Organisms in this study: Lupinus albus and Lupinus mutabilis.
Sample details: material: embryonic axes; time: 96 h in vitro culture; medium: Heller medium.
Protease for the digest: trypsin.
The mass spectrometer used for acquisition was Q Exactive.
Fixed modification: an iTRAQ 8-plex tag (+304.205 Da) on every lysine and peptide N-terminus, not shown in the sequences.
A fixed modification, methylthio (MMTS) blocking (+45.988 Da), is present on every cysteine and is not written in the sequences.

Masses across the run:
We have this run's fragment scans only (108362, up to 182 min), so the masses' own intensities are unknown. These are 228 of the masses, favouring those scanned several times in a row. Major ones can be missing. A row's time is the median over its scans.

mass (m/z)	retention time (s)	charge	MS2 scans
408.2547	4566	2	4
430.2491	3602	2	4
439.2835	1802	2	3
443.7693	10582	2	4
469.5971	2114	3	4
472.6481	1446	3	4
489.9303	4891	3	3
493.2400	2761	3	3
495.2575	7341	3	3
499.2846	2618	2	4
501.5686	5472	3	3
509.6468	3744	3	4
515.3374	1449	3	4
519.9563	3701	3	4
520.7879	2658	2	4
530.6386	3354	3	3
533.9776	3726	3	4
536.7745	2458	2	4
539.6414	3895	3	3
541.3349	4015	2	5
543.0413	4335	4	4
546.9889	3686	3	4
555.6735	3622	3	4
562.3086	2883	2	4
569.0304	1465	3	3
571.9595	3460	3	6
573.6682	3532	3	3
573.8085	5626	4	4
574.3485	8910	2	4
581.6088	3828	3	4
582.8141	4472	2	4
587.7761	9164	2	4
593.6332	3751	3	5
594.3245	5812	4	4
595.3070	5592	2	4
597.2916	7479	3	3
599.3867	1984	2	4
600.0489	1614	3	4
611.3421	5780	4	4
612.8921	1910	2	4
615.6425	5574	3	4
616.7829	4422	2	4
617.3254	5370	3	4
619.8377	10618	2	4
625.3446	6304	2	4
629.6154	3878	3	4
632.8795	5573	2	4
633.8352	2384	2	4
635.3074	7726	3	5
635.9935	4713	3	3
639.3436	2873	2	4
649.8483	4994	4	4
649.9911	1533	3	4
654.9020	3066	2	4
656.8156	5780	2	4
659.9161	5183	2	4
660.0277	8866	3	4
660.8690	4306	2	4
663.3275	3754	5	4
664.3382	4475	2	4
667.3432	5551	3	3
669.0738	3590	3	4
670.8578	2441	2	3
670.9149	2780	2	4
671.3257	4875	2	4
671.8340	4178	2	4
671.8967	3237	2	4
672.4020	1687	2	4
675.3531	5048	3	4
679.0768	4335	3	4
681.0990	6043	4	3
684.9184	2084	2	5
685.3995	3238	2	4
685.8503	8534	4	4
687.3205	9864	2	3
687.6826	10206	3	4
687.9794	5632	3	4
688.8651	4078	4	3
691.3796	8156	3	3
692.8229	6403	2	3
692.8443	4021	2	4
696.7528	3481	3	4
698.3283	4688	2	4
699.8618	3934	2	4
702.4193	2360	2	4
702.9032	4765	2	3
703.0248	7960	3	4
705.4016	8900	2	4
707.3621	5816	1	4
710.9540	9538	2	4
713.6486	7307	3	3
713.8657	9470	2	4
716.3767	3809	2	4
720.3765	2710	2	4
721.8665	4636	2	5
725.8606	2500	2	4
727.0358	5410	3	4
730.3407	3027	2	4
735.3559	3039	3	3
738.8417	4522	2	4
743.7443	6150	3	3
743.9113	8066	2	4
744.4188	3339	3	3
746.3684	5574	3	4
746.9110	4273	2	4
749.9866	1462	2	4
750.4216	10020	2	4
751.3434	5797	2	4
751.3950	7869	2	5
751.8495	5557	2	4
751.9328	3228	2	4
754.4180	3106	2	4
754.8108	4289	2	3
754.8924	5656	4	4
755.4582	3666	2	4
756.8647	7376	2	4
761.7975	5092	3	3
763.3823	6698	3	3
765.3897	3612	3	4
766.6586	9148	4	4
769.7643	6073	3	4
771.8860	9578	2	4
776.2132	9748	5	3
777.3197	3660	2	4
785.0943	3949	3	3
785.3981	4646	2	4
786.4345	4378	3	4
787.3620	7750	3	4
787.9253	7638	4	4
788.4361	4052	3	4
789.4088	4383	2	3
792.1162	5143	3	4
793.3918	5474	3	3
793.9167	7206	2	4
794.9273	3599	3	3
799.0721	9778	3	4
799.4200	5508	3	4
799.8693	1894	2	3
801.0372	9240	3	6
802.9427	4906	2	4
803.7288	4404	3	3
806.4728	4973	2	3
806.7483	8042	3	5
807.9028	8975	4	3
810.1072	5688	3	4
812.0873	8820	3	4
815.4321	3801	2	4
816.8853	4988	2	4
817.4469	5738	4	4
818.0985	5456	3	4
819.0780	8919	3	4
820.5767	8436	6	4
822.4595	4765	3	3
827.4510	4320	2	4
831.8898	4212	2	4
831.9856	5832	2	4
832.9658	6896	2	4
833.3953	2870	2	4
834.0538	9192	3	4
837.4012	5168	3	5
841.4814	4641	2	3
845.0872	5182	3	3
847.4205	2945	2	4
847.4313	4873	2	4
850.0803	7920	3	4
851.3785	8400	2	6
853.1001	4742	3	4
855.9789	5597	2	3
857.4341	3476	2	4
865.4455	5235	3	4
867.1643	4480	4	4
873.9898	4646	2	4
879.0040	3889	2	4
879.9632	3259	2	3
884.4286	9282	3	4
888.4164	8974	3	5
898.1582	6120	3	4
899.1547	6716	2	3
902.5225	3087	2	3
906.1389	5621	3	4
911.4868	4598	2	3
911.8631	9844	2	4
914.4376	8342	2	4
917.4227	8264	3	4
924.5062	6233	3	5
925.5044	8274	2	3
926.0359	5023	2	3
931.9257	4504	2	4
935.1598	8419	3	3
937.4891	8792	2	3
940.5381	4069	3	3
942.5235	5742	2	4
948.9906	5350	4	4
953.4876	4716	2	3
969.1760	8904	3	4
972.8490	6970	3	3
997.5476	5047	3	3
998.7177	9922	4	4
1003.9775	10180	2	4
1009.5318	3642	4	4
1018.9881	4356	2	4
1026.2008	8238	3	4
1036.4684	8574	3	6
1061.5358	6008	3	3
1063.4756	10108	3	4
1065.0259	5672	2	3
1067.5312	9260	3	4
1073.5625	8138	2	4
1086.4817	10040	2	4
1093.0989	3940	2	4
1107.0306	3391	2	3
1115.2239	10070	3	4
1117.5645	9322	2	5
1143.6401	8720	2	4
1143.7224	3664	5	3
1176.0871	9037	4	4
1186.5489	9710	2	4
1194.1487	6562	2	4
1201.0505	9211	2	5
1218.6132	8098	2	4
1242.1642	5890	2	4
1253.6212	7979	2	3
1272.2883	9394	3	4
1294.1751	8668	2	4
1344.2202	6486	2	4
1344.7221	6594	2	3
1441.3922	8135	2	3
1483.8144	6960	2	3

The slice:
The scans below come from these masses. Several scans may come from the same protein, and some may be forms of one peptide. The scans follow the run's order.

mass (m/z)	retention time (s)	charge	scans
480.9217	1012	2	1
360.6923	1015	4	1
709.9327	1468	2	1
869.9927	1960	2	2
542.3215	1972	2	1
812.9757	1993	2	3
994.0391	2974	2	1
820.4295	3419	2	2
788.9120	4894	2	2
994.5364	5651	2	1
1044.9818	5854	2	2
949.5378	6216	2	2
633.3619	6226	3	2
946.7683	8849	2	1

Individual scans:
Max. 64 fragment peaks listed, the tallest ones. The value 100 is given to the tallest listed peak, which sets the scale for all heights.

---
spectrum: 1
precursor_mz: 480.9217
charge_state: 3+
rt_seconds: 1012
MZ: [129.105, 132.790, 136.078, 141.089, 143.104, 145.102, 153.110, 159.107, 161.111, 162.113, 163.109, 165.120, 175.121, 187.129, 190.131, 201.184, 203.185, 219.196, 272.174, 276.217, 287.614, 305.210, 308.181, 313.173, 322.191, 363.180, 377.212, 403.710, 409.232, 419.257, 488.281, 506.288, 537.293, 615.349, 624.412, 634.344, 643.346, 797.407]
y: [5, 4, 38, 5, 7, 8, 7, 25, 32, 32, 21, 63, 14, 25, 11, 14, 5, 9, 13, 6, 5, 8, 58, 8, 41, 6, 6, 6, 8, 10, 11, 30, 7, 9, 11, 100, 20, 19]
Labelled peaks:
y_1 +R 175.121
y_2 +P 272.174
y_3 +H 409.232
y_4 +Q 537.293
y_5 +P 634.344
y_6 +Y 797.407
b_1 +N 419.257
b_2 +S 506.288
b_3 +H 643.346
b_4^2 +Y 403.710
b_2-H2O 488.281
b_3-H2O^2 313.173
a_3 615.349
int(PQH) 363.180
Imm-Y 136.078
Ranking:
* NSHYPQHPR via the M+1 peak - 99%
From: beta-galactosidase (Lalb_Chr01g0007751, A0A6A5PRX3, Lupinus albus)

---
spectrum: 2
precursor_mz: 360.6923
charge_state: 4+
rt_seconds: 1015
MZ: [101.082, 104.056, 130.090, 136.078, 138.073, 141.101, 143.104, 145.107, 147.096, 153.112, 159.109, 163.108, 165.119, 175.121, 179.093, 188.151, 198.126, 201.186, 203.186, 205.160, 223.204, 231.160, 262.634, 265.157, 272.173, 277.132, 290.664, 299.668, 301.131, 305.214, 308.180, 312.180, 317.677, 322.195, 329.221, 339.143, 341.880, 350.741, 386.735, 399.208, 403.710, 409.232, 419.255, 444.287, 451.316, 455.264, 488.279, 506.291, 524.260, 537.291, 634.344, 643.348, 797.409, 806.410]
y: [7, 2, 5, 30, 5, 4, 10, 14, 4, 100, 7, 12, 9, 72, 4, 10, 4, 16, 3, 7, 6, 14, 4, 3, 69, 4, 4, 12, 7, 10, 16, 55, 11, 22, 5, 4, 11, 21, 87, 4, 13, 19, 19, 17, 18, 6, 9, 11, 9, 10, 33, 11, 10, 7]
Labelled peaks:
y_1 +R 175.121
y_2 +P 272.173
y_3 +H 409.232
y_4 +Q 537.291
y_5 +P 634.344
y_5^2 317.677
y_6 +Y 797.409
y_6^2 399.208
b_1 +N 419.255
b_2 +S 506.291
b_3 +H 643.348
b_4 +Y 806.410
b_4^2 403.710
b_2-H2O 488.279
Imm-Y 136.078
tag ion 305.214
Ranking:
* NSHYPQHPR - 99%
From: beta-galactosidase (Lalb_Chr01g0007751, A0A6A5PRX3, Lupinus albus)

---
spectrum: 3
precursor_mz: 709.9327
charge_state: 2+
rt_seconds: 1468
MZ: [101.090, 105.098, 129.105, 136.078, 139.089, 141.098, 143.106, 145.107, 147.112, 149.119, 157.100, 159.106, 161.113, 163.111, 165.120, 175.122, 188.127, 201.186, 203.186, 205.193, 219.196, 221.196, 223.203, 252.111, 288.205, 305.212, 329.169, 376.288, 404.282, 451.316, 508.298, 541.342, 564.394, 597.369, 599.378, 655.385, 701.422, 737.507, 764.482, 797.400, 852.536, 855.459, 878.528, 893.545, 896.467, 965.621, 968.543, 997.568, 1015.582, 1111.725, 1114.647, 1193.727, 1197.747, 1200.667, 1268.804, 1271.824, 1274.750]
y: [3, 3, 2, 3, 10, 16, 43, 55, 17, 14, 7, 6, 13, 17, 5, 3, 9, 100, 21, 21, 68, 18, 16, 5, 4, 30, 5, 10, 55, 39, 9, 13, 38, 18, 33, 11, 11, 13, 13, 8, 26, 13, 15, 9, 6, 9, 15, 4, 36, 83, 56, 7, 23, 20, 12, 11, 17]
Labelled peaks:
y_1 +K 451.316
y_2 +L 564.394
y_4 +AE 764.482
y_5 +N 878.528
y_6 +H 1015.582
y_6^2 508.298
b_1 +V 404.282
b_2 +H 541.342
b_3 +N 655.385
b_5 +AE 855.459
b_6 +L 968.543
y_6-H2O 997.568
a_1 376.288
precursor-NH3^2 701.422
tag ion 305.212
Ranking:
* VHNAELK - 99%
From: ubiquitinyl hydrolase 1 (Lalb_Chr04g0249851, A0A6A4QNW1, Lupinus albus)

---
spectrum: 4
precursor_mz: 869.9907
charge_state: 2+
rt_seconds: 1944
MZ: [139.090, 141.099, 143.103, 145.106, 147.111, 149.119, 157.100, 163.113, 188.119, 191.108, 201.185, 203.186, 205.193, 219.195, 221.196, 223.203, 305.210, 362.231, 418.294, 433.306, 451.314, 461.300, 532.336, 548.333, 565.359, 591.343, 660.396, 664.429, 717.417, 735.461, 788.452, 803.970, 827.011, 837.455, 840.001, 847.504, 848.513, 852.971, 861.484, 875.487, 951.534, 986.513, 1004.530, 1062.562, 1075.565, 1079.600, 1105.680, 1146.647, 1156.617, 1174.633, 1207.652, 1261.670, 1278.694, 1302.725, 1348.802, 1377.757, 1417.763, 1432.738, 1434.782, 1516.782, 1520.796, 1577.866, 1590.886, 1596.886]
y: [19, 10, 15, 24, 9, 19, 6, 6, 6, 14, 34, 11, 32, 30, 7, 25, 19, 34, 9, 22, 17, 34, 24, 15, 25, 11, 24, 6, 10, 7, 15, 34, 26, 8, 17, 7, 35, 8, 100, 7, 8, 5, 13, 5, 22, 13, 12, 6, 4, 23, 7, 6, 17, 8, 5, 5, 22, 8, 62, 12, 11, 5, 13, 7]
Labelled peaks:
y_2 +KN 565.359
y_3 +V 664.429
y_4 +A 735.461
y_6 +SE 951.534
y_8 +GA 1079.600
y_9 +Q 1207.652
y_10 +A 1278.694
y_11 +V 1377.757
b_1 +G 362.231
b_2 +V 461.300
b_3 +A 532.336
b_4 +Q 660.396
b_5 +G 717.417
b_6 +A 788.452
b_7 +S 875.487
b_8 +E 1004.530
b_9 +A 1075.565
b_10 +V 1174.633
b_11^2 +K 803.970
y_2-NH3 548.333
y_8-NH3 1062.562
y_10-NH3 1261.670
b_8-H2O 986.513
b_10-H2O 1156.617
a_2 433.306
precursor-NH3^2 861.484
tag ion 305.210
Ranking:
* GVAQGASEAVKN - 90%
From: Uncharacterized protein (Lalb_Chr04g0262491, A0A6A5M4Q2, Lupinus albus)

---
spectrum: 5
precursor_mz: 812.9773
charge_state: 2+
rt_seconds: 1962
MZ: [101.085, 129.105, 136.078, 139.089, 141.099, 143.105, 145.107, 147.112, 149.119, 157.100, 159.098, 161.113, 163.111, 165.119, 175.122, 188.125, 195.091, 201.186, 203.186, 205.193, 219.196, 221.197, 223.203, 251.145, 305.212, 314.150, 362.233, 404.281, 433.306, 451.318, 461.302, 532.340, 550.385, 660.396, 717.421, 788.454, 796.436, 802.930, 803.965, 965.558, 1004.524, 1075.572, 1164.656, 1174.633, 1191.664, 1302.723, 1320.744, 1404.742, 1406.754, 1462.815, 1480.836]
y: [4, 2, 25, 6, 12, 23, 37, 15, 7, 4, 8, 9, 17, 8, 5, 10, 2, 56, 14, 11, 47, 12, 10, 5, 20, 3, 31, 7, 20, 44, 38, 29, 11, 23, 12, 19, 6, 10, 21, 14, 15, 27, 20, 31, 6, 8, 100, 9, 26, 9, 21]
Compared with scan 4, this peptide measures about 114.03 Da lighter. The peaks in common include that scan's b_2, b_3, b_4, b_5, b_6, b_8, b_9 and b_10. Moved by the same mass: that scan's y_8 to 965.558 (y_7 here), y_10 to 1164.656 (y_9 here).
Labelled peaks:
y_1 +K 451.318
y_2 +V 550.385
y_7 965.558
y_9 +AQ 1164.656
b_1 +G 362.233
b_2 +V 461.302
b_3 +A 532.340
b_4 +Q 660.396
b_5 +G 717.421
b_6 +A 788.454
b_8 +SE 1004.524
b_9 +A 1075.572
b_10 +V 1174.633
a_2 433.306
precursor-H2O^2 803.965
tag ion 305.212
Ranking:
* GVAQGASEAVK - 99%
From: Uncharacterized protein (Lalb_Chr04g0262491, A0A6A5M4Q2, Lupinus albus)

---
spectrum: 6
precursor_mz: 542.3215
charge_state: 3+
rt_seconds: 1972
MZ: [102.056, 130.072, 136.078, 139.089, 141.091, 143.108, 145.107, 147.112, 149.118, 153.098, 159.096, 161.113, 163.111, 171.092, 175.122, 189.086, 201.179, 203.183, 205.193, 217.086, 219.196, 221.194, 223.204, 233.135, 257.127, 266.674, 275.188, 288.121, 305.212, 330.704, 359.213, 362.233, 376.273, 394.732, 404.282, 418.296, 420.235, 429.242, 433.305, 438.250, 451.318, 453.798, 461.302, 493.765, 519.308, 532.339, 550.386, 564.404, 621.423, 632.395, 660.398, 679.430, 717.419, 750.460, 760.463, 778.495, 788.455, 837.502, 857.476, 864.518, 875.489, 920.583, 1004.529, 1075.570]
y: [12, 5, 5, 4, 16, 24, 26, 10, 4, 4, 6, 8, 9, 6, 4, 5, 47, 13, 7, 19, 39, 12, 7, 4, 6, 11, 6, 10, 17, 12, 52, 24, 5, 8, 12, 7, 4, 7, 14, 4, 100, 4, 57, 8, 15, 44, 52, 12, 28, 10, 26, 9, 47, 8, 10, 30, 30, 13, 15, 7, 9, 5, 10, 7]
Same neutral mass as scan 5, at another charge and at about the same time. The peaks in common include that scan's b_3, b_4, b_5, b_6, b_8, b_9, y_1 and y_2.
Labelled peaks:
y_1 +K 451.318
y_2 +V 550.386
y_3 +A 621.423
y_4 +E 750.460
y_5 +S 837.502
b_1 +G 362.233
b_2 +V 461.302
b_3 +A 532.339
b_4 +Q 660.398
b_5 +G 717.419
b_6 +A 788.455
b_7 +S 875.489
b_8 +E 1004.529
b_9 +A 1075.570
b_7-H2O 857.476
a_2 433.305
a_6 760.463
int(ASE) 288.121
Imm-E 102.056
tag ion 305.212
Ranking:
* GVAQGASEAVK - 99%
From: Uncharacterized protein (Lalb_Chr04g0262491, A0A6A5M4Q2, Lupinus albus)

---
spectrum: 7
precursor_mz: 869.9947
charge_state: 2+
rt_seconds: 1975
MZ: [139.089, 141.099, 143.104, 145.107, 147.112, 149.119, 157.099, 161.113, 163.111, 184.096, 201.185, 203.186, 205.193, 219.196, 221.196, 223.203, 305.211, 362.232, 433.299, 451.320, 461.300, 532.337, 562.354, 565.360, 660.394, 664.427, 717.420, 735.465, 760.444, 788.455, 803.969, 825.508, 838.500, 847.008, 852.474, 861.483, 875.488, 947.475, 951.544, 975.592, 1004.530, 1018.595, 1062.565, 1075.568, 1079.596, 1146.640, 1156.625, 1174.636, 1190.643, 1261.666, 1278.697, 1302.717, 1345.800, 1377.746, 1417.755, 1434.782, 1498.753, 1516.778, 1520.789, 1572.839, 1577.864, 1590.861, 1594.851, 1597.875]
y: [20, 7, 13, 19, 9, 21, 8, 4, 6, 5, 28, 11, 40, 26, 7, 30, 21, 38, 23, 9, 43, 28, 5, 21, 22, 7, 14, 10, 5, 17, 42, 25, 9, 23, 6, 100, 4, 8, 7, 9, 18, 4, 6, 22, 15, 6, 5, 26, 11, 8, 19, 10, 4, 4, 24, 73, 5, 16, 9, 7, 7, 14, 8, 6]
Same precursor as scan 4. The peaks in common include that scan's b_11^2, y_2, y_3, y_4, y_6, y_8, y_10 and y_11.
Labelled peaks:
y_2 +KN 565.360
y_3 +V 664.427
y_4 +A 735.465
y_6 +SE 951.544
y_8 +GA 1079.596
y_10 +AQ 1278.697
y_11 +V 1377.746
b_1 +G 362.232
b_2 +V 461.300
b_3 +A 532.337
b_4 +Q 660.394
b_5 +G 717.420
b_6 +A 788.455
b_7 +S 875.488
b_8 +E 1004.530
b_9 +A 1075.568
b_10 +V 1174.636
b_11^2 +K 803.969
y_8-NH3 1062.565
y_9-NH3 1190.643
y_10-NH3 1261.666
b_10-H2O 1156.625
a_10 1146.640
precursor-NH3^2 861.483
tag ion 305.211
Ranking:
* GVAQGASEAVKN - 99%
From: Uncharacterized protein (Lalb_Chr04g0262491, A0A6A5M4Q2, Lupinus albus)

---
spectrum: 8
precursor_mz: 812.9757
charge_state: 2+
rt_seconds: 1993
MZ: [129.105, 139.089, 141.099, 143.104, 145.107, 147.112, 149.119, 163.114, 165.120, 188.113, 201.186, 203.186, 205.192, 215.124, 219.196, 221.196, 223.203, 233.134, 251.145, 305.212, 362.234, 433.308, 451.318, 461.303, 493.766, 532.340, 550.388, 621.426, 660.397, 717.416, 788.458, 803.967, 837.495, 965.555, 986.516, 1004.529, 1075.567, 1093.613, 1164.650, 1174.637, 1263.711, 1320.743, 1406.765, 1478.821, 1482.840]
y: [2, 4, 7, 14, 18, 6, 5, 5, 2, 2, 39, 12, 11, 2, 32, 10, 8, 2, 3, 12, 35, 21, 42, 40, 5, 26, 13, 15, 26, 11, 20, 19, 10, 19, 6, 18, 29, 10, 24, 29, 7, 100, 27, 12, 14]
The same precursor as scan 5. Recurring here: scan 5's b_6, b_8, b_9, b_10, y_1, y_2, y_7 and y_9.
Labelled peaks:
y_1 +K 451.318
y_2 +V 550.388
y_3 +A 621.426
y_5 +SE 837.495
y_7 +GA 965.555
y_8 +Q 1093.613
y_9 +A 1164.650
y_10 +V 1263.711
b_1 +G 362.234
b_2 +V 461.303
b_3 +A 532.340
b_4 +Q 660.397
b_5 +G 717.416
b_6 +A 788.458
b_8 +SE 1004.529
b_9 +A 1075.567
b_10 +V 1174.637
b_8-H2O 986.516
a_2 433.308
precursor-H2O^2 803.967
tag ion 305.212
Ranking:
* GVAQGASEAVK - 99%
From: Uncharacterized protein (Lalb_Chr04g0262491, A0A6A5M4Q2, Lupinus albus)

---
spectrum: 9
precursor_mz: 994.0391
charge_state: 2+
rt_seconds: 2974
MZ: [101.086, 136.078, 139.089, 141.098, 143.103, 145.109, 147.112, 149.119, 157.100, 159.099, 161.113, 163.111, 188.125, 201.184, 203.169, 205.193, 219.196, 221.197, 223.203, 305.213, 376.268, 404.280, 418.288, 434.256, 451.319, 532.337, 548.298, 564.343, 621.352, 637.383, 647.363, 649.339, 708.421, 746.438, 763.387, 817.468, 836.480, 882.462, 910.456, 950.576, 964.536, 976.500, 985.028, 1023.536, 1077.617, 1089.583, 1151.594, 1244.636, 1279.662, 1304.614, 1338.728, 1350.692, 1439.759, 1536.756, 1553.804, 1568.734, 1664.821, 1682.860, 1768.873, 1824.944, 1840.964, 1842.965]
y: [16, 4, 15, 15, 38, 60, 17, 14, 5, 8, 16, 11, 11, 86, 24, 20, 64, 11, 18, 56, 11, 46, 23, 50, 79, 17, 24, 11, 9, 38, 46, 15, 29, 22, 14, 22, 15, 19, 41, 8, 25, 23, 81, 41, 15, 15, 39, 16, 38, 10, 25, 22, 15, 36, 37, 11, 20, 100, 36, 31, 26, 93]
Labelled peaks:
y_1 +K 451.319
y_3 +GE 637.383
y_4 +A 708.421
y_5 +Q 836.480
y_6 +Q 964.536
y_7 +L 1077.617
y_10 +GGF 1338.728
y_11 +T 1439.759
y_12 +N 1553.804
b_1 +E 434.256
b_2 +N 548.298
b_3 +T 649.339
b_5 +GG 763.387
b_6 +F 910.456
b_7 +L 1023.536
b_8 +Q 1151.594
b_9 +Q 1279.662
b_10 +A 1350.692
b_12 +GE 1536.756
a_3 621.352
a_6 882.462
precursor-H2O^2 985.028
tag ion 305.213
Ranking:
* ENTGGFLQQAGEK - 99%
From: Uncharacterized protein (Lalb_Chr04g0262491, A0A6A5M4Q2, Lupinus albus)

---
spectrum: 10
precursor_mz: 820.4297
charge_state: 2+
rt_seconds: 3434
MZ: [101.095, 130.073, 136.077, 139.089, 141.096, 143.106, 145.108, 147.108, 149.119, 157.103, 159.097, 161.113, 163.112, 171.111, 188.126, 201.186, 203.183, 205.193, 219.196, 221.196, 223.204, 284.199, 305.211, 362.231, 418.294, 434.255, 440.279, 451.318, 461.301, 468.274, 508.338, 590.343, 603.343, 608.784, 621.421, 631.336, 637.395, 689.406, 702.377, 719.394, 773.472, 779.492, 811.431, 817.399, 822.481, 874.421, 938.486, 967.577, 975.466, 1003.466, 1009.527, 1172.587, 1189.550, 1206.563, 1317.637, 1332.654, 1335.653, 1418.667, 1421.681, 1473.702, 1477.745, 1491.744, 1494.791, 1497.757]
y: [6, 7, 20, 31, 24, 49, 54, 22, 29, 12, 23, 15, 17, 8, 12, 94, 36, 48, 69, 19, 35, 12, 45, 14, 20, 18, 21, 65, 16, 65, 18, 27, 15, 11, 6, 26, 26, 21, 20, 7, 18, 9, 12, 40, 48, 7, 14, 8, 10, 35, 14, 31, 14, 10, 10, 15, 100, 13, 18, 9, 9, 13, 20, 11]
Labelled peaks:
y_1 +K 451.318
y_2 +W 637.395
y_5 +DGE 938.486
y_6 +A 1009.527
y_7 +Y 1172.587
b_1 +Y 468.274
b_2 +Y 631.336
b_3 +A 702.377
b_4 +D 817.399
b_5 +G 874.421
b_6 +E 1003.466
b_7 +W 1189.550
a_1 440.279
a_2 603.343
a_6 975.466
precursor-H2O^2 811.431
Imm-Y 136.077
tag ion 305.211
Ranking:
* YYADGEWK - 99%
From: NADP-dependent glyceraldehyde-3-phosphate dehydrogenase (Lalb_Chr07g0179771, A0A6A4Q8C8, Lupinus albus)

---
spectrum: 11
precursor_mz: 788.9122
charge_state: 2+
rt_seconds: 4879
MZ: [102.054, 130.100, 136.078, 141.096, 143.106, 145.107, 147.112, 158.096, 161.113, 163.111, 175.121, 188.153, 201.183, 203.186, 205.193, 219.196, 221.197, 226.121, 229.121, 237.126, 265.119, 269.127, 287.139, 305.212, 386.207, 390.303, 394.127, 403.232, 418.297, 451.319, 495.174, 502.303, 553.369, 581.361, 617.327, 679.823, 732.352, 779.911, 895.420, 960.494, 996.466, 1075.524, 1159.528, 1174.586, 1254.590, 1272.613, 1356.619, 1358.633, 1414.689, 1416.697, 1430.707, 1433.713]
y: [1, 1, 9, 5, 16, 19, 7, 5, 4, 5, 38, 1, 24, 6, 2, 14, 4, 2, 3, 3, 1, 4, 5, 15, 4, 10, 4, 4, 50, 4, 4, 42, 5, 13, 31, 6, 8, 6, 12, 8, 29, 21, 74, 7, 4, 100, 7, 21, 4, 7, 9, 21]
Labelled peaks:
y_1 +R 175.121
y_3 +VE 403.232
y_4 +V 502.303
y_5 +D 617.327
y_6 +D 732.352
y_7 +Y 895.420
y_8 +T 996.466
y_9 +Y 1159.528
b_1 +L 418.297
b_2 +Y 581.361
b_5 +TYD 960.494
b_6 +D 1075.524
b_7 +V 1174.586
y_2-NH3 287.139
y_3-NH3 386.207
a_1 390.303
a_2 553.369
precursor-H2O^2 779.911
int(VE) 229.121
int(YT-CO) 237.126
int(YT) 265.119
int(YDD) 394.127
int(TYDD) 495.174
Imm-E 102.054
Imm-Y 136.078
tag ion 305.212
Ranking:
* LYTYDDVVER - 99%
From: ubiquitinyl hydrolase 1 (Lalb_Chr04g0249851, A0A6A4QNW1, Lupinus albus)

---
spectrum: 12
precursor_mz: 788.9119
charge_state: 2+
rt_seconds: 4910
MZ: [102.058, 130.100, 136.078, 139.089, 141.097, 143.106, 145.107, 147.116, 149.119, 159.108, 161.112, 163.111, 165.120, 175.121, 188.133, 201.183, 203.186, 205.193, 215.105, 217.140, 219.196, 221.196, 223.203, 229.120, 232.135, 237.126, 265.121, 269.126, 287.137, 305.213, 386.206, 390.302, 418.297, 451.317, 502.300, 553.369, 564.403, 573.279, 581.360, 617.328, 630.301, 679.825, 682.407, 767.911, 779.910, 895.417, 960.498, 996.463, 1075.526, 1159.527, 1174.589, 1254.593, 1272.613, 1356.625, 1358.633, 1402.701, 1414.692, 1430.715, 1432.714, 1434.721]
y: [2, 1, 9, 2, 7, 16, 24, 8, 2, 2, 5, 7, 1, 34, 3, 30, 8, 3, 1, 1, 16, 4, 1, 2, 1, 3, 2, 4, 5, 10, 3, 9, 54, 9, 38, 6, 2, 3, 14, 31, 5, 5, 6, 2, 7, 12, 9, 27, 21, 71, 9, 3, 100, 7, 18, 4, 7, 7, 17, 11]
The same precursor as scan 11. Recurring here: that scan's b_6, b_7, y_1, y_4, y_5, y_7, y_8 and y_9.
Labelled peaks:
y_1 +R 175.121
y_4 +VVE 502.300
y_5 +D 617.328
y_7 +YD 895.417
y_8 +T 996.463
y_9 +Y 1159.527
b_1 +L 418.297
b_2 +Y 581.360
b_3 +T 682.407
b_5 +YD 960.498
b_6 +D 1075.526
b_7 +V 1174.589
b_9 +VE 1402.701
y_2-NH3 287.137
y_3-NH3 386.206
a_1 390.302
a_2 553.369
precursor-H2O^2 779.910
int(DV) 215.105
int(VE) 229.120
Imm-Y 136.078
tag ion 305.213
Ranking:
* LYTYDDVVER - 99%
From: ubiquitinyl hydrolase 1 (Lalb_Chr04g0249851, A0A6A4QNW1, Lupinus albus)

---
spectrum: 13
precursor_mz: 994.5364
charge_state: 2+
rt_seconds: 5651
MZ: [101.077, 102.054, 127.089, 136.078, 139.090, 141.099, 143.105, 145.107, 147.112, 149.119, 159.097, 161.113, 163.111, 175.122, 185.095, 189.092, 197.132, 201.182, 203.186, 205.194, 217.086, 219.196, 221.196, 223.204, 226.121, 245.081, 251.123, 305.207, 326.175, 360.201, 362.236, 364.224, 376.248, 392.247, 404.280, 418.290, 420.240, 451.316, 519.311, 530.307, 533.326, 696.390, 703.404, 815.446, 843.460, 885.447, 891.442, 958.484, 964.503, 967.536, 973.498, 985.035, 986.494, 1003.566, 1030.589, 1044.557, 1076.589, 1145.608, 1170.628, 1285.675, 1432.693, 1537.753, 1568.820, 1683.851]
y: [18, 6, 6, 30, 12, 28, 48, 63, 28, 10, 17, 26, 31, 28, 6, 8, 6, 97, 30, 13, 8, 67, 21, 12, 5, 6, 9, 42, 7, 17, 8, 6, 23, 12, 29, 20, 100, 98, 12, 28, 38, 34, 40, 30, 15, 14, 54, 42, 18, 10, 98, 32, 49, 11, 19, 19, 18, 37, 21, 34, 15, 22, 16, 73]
Labelled peaks:
y_1 +K 451.316
y_3 +HD 703.404
y_6 +LVD 1030.589
y_7 +D 1145.608
y_10 +IYF 1568.820
b_1 +D 420.240
b_2 +I 533.326
b_3 +Y 696.390
b_4 +F 843.460
b_5 +D 958.484
b_7 +LV 1170.628
b_8 +D 1285.675
b_10 +HD 1537.753
a_1 392.247
Imm-Y 136.078
Ranking:
* DIYFDLVDHDK - 99%
From: ubiquitinyl hydrolase 1 (Lalb_Chr04g0249851, A0A6A4QNW1, Lupinus albus)

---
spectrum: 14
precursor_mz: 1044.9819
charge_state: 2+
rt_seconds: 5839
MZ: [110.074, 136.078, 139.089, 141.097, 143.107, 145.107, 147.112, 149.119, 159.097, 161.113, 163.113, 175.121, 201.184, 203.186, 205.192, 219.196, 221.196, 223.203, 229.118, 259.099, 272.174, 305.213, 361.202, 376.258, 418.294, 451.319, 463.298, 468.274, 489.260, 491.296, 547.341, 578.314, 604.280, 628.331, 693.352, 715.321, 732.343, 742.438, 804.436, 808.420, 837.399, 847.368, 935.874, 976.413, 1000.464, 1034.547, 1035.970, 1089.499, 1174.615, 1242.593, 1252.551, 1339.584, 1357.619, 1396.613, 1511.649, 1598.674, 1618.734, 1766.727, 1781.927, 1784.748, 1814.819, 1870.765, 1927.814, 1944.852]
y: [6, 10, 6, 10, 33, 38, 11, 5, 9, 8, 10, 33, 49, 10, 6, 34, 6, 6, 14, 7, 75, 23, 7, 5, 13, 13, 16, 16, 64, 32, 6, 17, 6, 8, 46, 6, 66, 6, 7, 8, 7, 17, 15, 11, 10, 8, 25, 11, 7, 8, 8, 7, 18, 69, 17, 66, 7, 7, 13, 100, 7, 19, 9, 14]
Labelled peaks:
y_1 +R 175.121
y_2 +W 361.202
y_3 +Q 489.260
y_4 +D 604.280
y_5 +Q 732.343
y_6 +D 847.368
y_7 +E 976.413
y_8 +L 1089.499
y_9 +Y 1252.551
y_10 +S 1339.584
y_11 +G 1396.613
y_12 +D 1511.649
y_13 +S 1598.674
b_1 +W 491.296
b_2 +S 578.314
b_3 +D 693.352
b_5 +GS 837.399
b_6 +Y 1000.464
b_8 +LE 1242.593
b_9 +D 1357.619
y_5-NH3 715.321
a_1 463.298
precursor-H2O^2 1035.970
Imm-Y 136.078
tag ion 305.213
Ranking:
* WSDGSYLEDQDQWR - 99%
From: beta-galactosidase (Lalb_Chr01g0007751, A0A6A5PRX3, Lupinus albus)

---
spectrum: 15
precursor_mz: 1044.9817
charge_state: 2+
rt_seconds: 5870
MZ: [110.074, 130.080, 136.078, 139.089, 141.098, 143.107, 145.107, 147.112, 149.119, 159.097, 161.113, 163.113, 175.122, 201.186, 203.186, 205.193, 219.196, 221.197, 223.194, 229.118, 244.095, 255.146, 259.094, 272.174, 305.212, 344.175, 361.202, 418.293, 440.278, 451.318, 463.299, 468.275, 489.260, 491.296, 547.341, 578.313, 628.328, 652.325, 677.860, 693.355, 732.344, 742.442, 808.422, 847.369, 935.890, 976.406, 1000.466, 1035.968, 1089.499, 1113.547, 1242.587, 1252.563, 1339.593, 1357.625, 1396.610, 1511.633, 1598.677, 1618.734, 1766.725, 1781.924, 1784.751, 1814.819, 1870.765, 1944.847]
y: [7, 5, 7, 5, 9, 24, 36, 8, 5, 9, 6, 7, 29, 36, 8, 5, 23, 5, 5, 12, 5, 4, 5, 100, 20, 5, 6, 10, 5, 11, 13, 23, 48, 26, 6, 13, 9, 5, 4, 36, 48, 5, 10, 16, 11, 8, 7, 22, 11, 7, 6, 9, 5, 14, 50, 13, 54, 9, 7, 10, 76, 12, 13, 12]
Same precursor as scan 14. Shared peaks include scan 14's y_6, y_7, y_8, y_9, y_10, y_11, y_12 and y_13.
Labelled peaks:
y_1 +R 175.122
y_2 +W 361.202
y_3 +Q 489.260
y_5 +QD 732.344
y_6 +D 847.369
y_7 +E 976.406
y_8 +L 1089.499
y_9 +Y 1252.563
y_10 +S 1339.593
y_11 +G 1396.610
y_12 +D 1511.633
y_13 +S 1598.677
b_1 +W 491.296
b_2 +S 578.313
b_3 +D 693.355
b_6 +GSY 1000.466
b_7 +L 1113.547
b_8 +E 1242.587
b_9 +D 1357.625
y_2-NH3 344.175
a_1 463.299
precursor-H2O^2 1035.968
int(DQ) 244.095
Imm-Y 136.078
tag ion 305.212
Ranking:
* WSDGSYLEDQDQWR - 99%
From: beta-galactosidase (Lalb_Chr01g0007751, A0A6A5PRX3, Lupinus albus)

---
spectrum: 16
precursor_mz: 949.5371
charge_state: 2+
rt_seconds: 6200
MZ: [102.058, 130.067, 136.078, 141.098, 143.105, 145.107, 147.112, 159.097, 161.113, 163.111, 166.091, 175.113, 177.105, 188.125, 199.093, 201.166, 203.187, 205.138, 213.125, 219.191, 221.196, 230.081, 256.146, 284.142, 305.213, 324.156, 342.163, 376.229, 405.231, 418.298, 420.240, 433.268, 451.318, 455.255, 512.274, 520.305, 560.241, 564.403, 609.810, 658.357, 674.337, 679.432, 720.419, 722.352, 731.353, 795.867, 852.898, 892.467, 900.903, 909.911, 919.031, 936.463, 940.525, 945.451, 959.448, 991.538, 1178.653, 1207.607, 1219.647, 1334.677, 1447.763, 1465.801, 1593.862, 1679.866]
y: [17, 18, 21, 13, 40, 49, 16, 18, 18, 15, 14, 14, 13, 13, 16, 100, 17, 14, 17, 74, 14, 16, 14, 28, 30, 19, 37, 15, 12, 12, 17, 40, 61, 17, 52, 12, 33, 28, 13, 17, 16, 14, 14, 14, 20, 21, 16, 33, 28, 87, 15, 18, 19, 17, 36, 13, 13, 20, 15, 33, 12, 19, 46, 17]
Labelled peaks:
y_1 +K 451.318
y_2 +L 564.403
y_3 +D 679.432
y_8 1178.653
y_11 +STV 1465.801
b_1 +Q 433.268
b_2 +S 520.305
b_4 +TV 720.419
b_6 +GD 892.467
b_7 +V 991.538
b_9 +LD 1219.647
b_10 +D 1334.677
b_11 +L 1447.763
precursor-H2O^2 940.525
tag ion 305.213
Ranking:
* QSTVGDVLDDLK - 99%
From: ubiquitinyl hydrolase 1 (Lalb_Chr04g0249851, A0A6A4QNW1, Lupinus albus)

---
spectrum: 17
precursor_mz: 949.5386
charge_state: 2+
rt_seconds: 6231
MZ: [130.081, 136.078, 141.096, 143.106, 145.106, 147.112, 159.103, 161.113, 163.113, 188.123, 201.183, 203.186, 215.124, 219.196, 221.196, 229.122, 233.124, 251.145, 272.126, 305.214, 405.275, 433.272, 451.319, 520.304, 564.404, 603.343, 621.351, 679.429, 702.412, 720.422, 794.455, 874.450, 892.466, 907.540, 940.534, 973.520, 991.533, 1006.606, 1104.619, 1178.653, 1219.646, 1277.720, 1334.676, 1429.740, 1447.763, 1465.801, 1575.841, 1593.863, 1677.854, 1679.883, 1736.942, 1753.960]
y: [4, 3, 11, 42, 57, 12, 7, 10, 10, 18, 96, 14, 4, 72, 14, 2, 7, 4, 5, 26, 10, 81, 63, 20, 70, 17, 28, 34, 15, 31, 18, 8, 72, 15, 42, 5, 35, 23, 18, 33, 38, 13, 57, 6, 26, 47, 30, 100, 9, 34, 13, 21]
Same precursor as scan 16. Shared peaks include scan 16's b_9, b_10, b_11, y_1, y_2, y_3, y_8 and y_11.
Labelled peaks:
y_1 +K 451.319
y_2 +L 564.404
y_3 +D 679.429
y_4 +D 794.455
y_5 +L 907.540
y_6 +V 1006.606
y_8 +GD 1178.653
y_9 +V 1277.720
y_11 +ST 1465.801
b_1 +Q 433.272
b_2 +S 520.304
b_3 +T 621.351
b_4 +V 720.422
b_6 +GD 892.466
b_7 +V 991.533
b_8 +L 1104.619
b_9 +D 1219.646
b_10 +D 1334.676
b_11 +L 1447.763
b_3-H2O 603.343
b_4-H2O 702.412
b_6-H2O 874.450
b_7-H2O 973.520
b_11-H2O 1429.740
a_1 405.275
precursor-H2O^2 940.534
int(VGD) 272.126
tag ion 305.214
Ranking:
* QSTVGDVLDDLK - 99%
From: ubiquitinyl hydrolase 1 (Lalb_Chr04g0249851, A0A6A4QNW1, Lupinus albus)

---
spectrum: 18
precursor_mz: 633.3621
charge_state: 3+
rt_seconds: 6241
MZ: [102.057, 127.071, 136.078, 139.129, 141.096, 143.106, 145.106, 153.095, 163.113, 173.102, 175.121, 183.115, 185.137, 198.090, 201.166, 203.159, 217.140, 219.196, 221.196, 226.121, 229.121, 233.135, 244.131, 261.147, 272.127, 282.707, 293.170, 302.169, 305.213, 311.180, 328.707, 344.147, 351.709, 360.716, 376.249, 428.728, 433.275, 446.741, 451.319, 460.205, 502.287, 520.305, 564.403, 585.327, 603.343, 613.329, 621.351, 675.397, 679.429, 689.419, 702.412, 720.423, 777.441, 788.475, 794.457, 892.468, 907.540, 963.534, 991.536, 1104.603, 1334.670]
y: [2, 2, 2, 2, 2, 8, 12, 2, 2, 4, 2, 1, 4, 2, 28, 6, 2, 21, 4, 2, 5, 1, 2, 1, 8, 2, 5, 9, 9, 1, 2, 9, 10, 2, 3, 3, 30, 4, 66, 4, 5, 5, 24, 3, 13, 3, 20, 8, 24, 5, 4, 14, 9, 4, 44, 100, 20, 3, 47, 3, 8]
The same neutral mass as scan 17, in a different charge state and at about the same time. The peaks in common include that scan's b_6, b_7, b_10, y_1, y_2, y_3, y_4 and y_5.
Labelled peaks:
y_1 +K 451.319
y_2 +L 564.403
y_2^2 282.707
y_3 +D 679.429
y_4 +D 794.457
y_5 +L 907.540
b_1 +Q 433.275
b_2 +S 520.305
b_3 +T 621.351
b_4 +V 720.423
b_5 +G 777.441
b_6 +D 892.468
b_7 +V 991.536
b_10 +LDD 1334.670
b_3-H2O 603.343
b_4-H2O 702.412
int(VGD) 272.127
int(LDD) 344.147
tag ion 305.213
Ranking:
* QSTVGDVLDDLK - 99%
From: ubiquitinyl hydrolase 1 (Lalb_Chr04g0249851, A0A6A4QNW1, Lupinus albus)

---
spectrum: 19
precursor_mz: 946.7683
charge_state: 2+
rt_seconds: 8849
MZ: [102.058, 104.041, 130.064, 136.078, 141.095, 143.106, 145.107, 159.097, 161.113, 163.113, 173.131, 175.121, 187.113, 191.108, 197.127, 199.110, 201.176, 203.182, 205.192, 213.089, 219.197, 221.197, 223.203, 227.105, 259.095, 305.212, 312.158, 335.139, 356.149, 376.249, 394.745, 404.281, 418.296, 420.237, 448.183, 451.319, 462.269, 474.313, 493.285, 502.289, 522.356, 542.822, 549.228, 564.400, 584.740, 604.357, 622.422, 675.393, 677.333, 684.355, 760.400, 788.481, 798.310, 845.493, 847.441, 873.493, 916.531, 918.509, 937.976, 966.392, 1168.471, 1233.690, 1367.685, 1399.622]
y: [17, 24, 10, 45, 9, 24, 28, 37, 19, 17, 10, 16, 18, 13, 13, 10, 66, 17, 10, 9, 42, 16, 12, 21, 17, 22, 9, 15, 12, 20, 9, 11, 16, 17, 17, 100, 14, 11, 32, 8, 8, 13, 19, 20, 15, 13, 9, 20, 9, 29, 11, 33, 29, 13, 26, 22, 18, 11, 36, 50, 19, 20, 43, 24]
Labelled peaks: nothing assigned
Ranking: unknown

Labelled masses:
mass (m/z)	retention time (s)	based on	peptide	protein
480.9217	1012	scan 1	NSHYPQHPR via the M+1 peak	beta-galactosidase (A0A6A5PRX3)
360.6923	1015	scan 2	NSHYPQHPR	beta-galactosidase (A0A6A5PRX3)
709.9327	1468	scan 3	VHNAELK	ubiquitinyl hydrolase 1 (A0A6A4QNW1)
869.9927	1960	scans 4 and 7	GVAQGASEAVKN	Uncharacterized protein (A0A6A5M4Q2)
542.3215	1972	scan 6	GVAQGASEAVK	Uncharacterized protein (A0A6A5M4Q2)
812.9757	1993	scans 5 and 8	GVAQGASEAVK	Uncharacterized protein (A0A6A5M4Q2)
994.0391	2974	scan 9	ENTGGFLQQAGEK	Uncharacterized protein (A0A6A5M4Q2)
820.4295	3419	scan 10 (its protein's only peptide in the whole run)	YYADGEWK	NADP-dependent glyceraldehyde-3-phosphate dehydrogenase (A0A6A4Q8C8) (rests on one peptide)
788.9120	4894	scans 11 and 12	LYTYDDVVER	ubiquitinyl hydrolase 1 (A0A6A4QNW1)
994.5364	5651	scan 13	DIYFDLVDHDK	ubiquitinyl hydrolase 1 (A0A6A4QNW1)
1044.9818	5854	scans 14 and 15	WSDGSYLEDQDQWR	beta-galactosidase (A0A6A5PRX3)
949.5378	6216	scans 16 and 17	QSTVGDVLDDLK	ubiquitinyl hydrolase 1 (A0A6A4QNW1)
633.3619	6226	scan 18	QSTVGDVLDDLK	ubiquitinyl hydrolase 1 (A0A6A4QNW1)
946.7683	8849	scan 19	unknown	-

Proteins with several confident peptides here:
- Scans 1, 2, 14 and 15: 2 peptides of beta-galactosidase (Lalb_Chr01g0007751, A0A6A5PRX3, Lupinus albus). These scans cover residues 232-245 and 447-455 of its 1109 residues.
- Scans 3, 11, 12, 13, 16, 17 and 18: 4 peptides of ubiquitinyl hydrolase 1 (Lalb_Chr04g0249851, A0A6A4QNW1, Lupinus albus). These scans cover residues 585-595, 663-669, 826-835 and 927-938 of its 1119 residues.
- Scans 4, 5, 6, 7, 8 and 9: 3 peptides of Uncharacterized protein (Lalb_Chr04g0262491, A0A6A5M4Q2, Lupinus albus). These scans cover residues 110-122 and 125-136 of its 155 residues.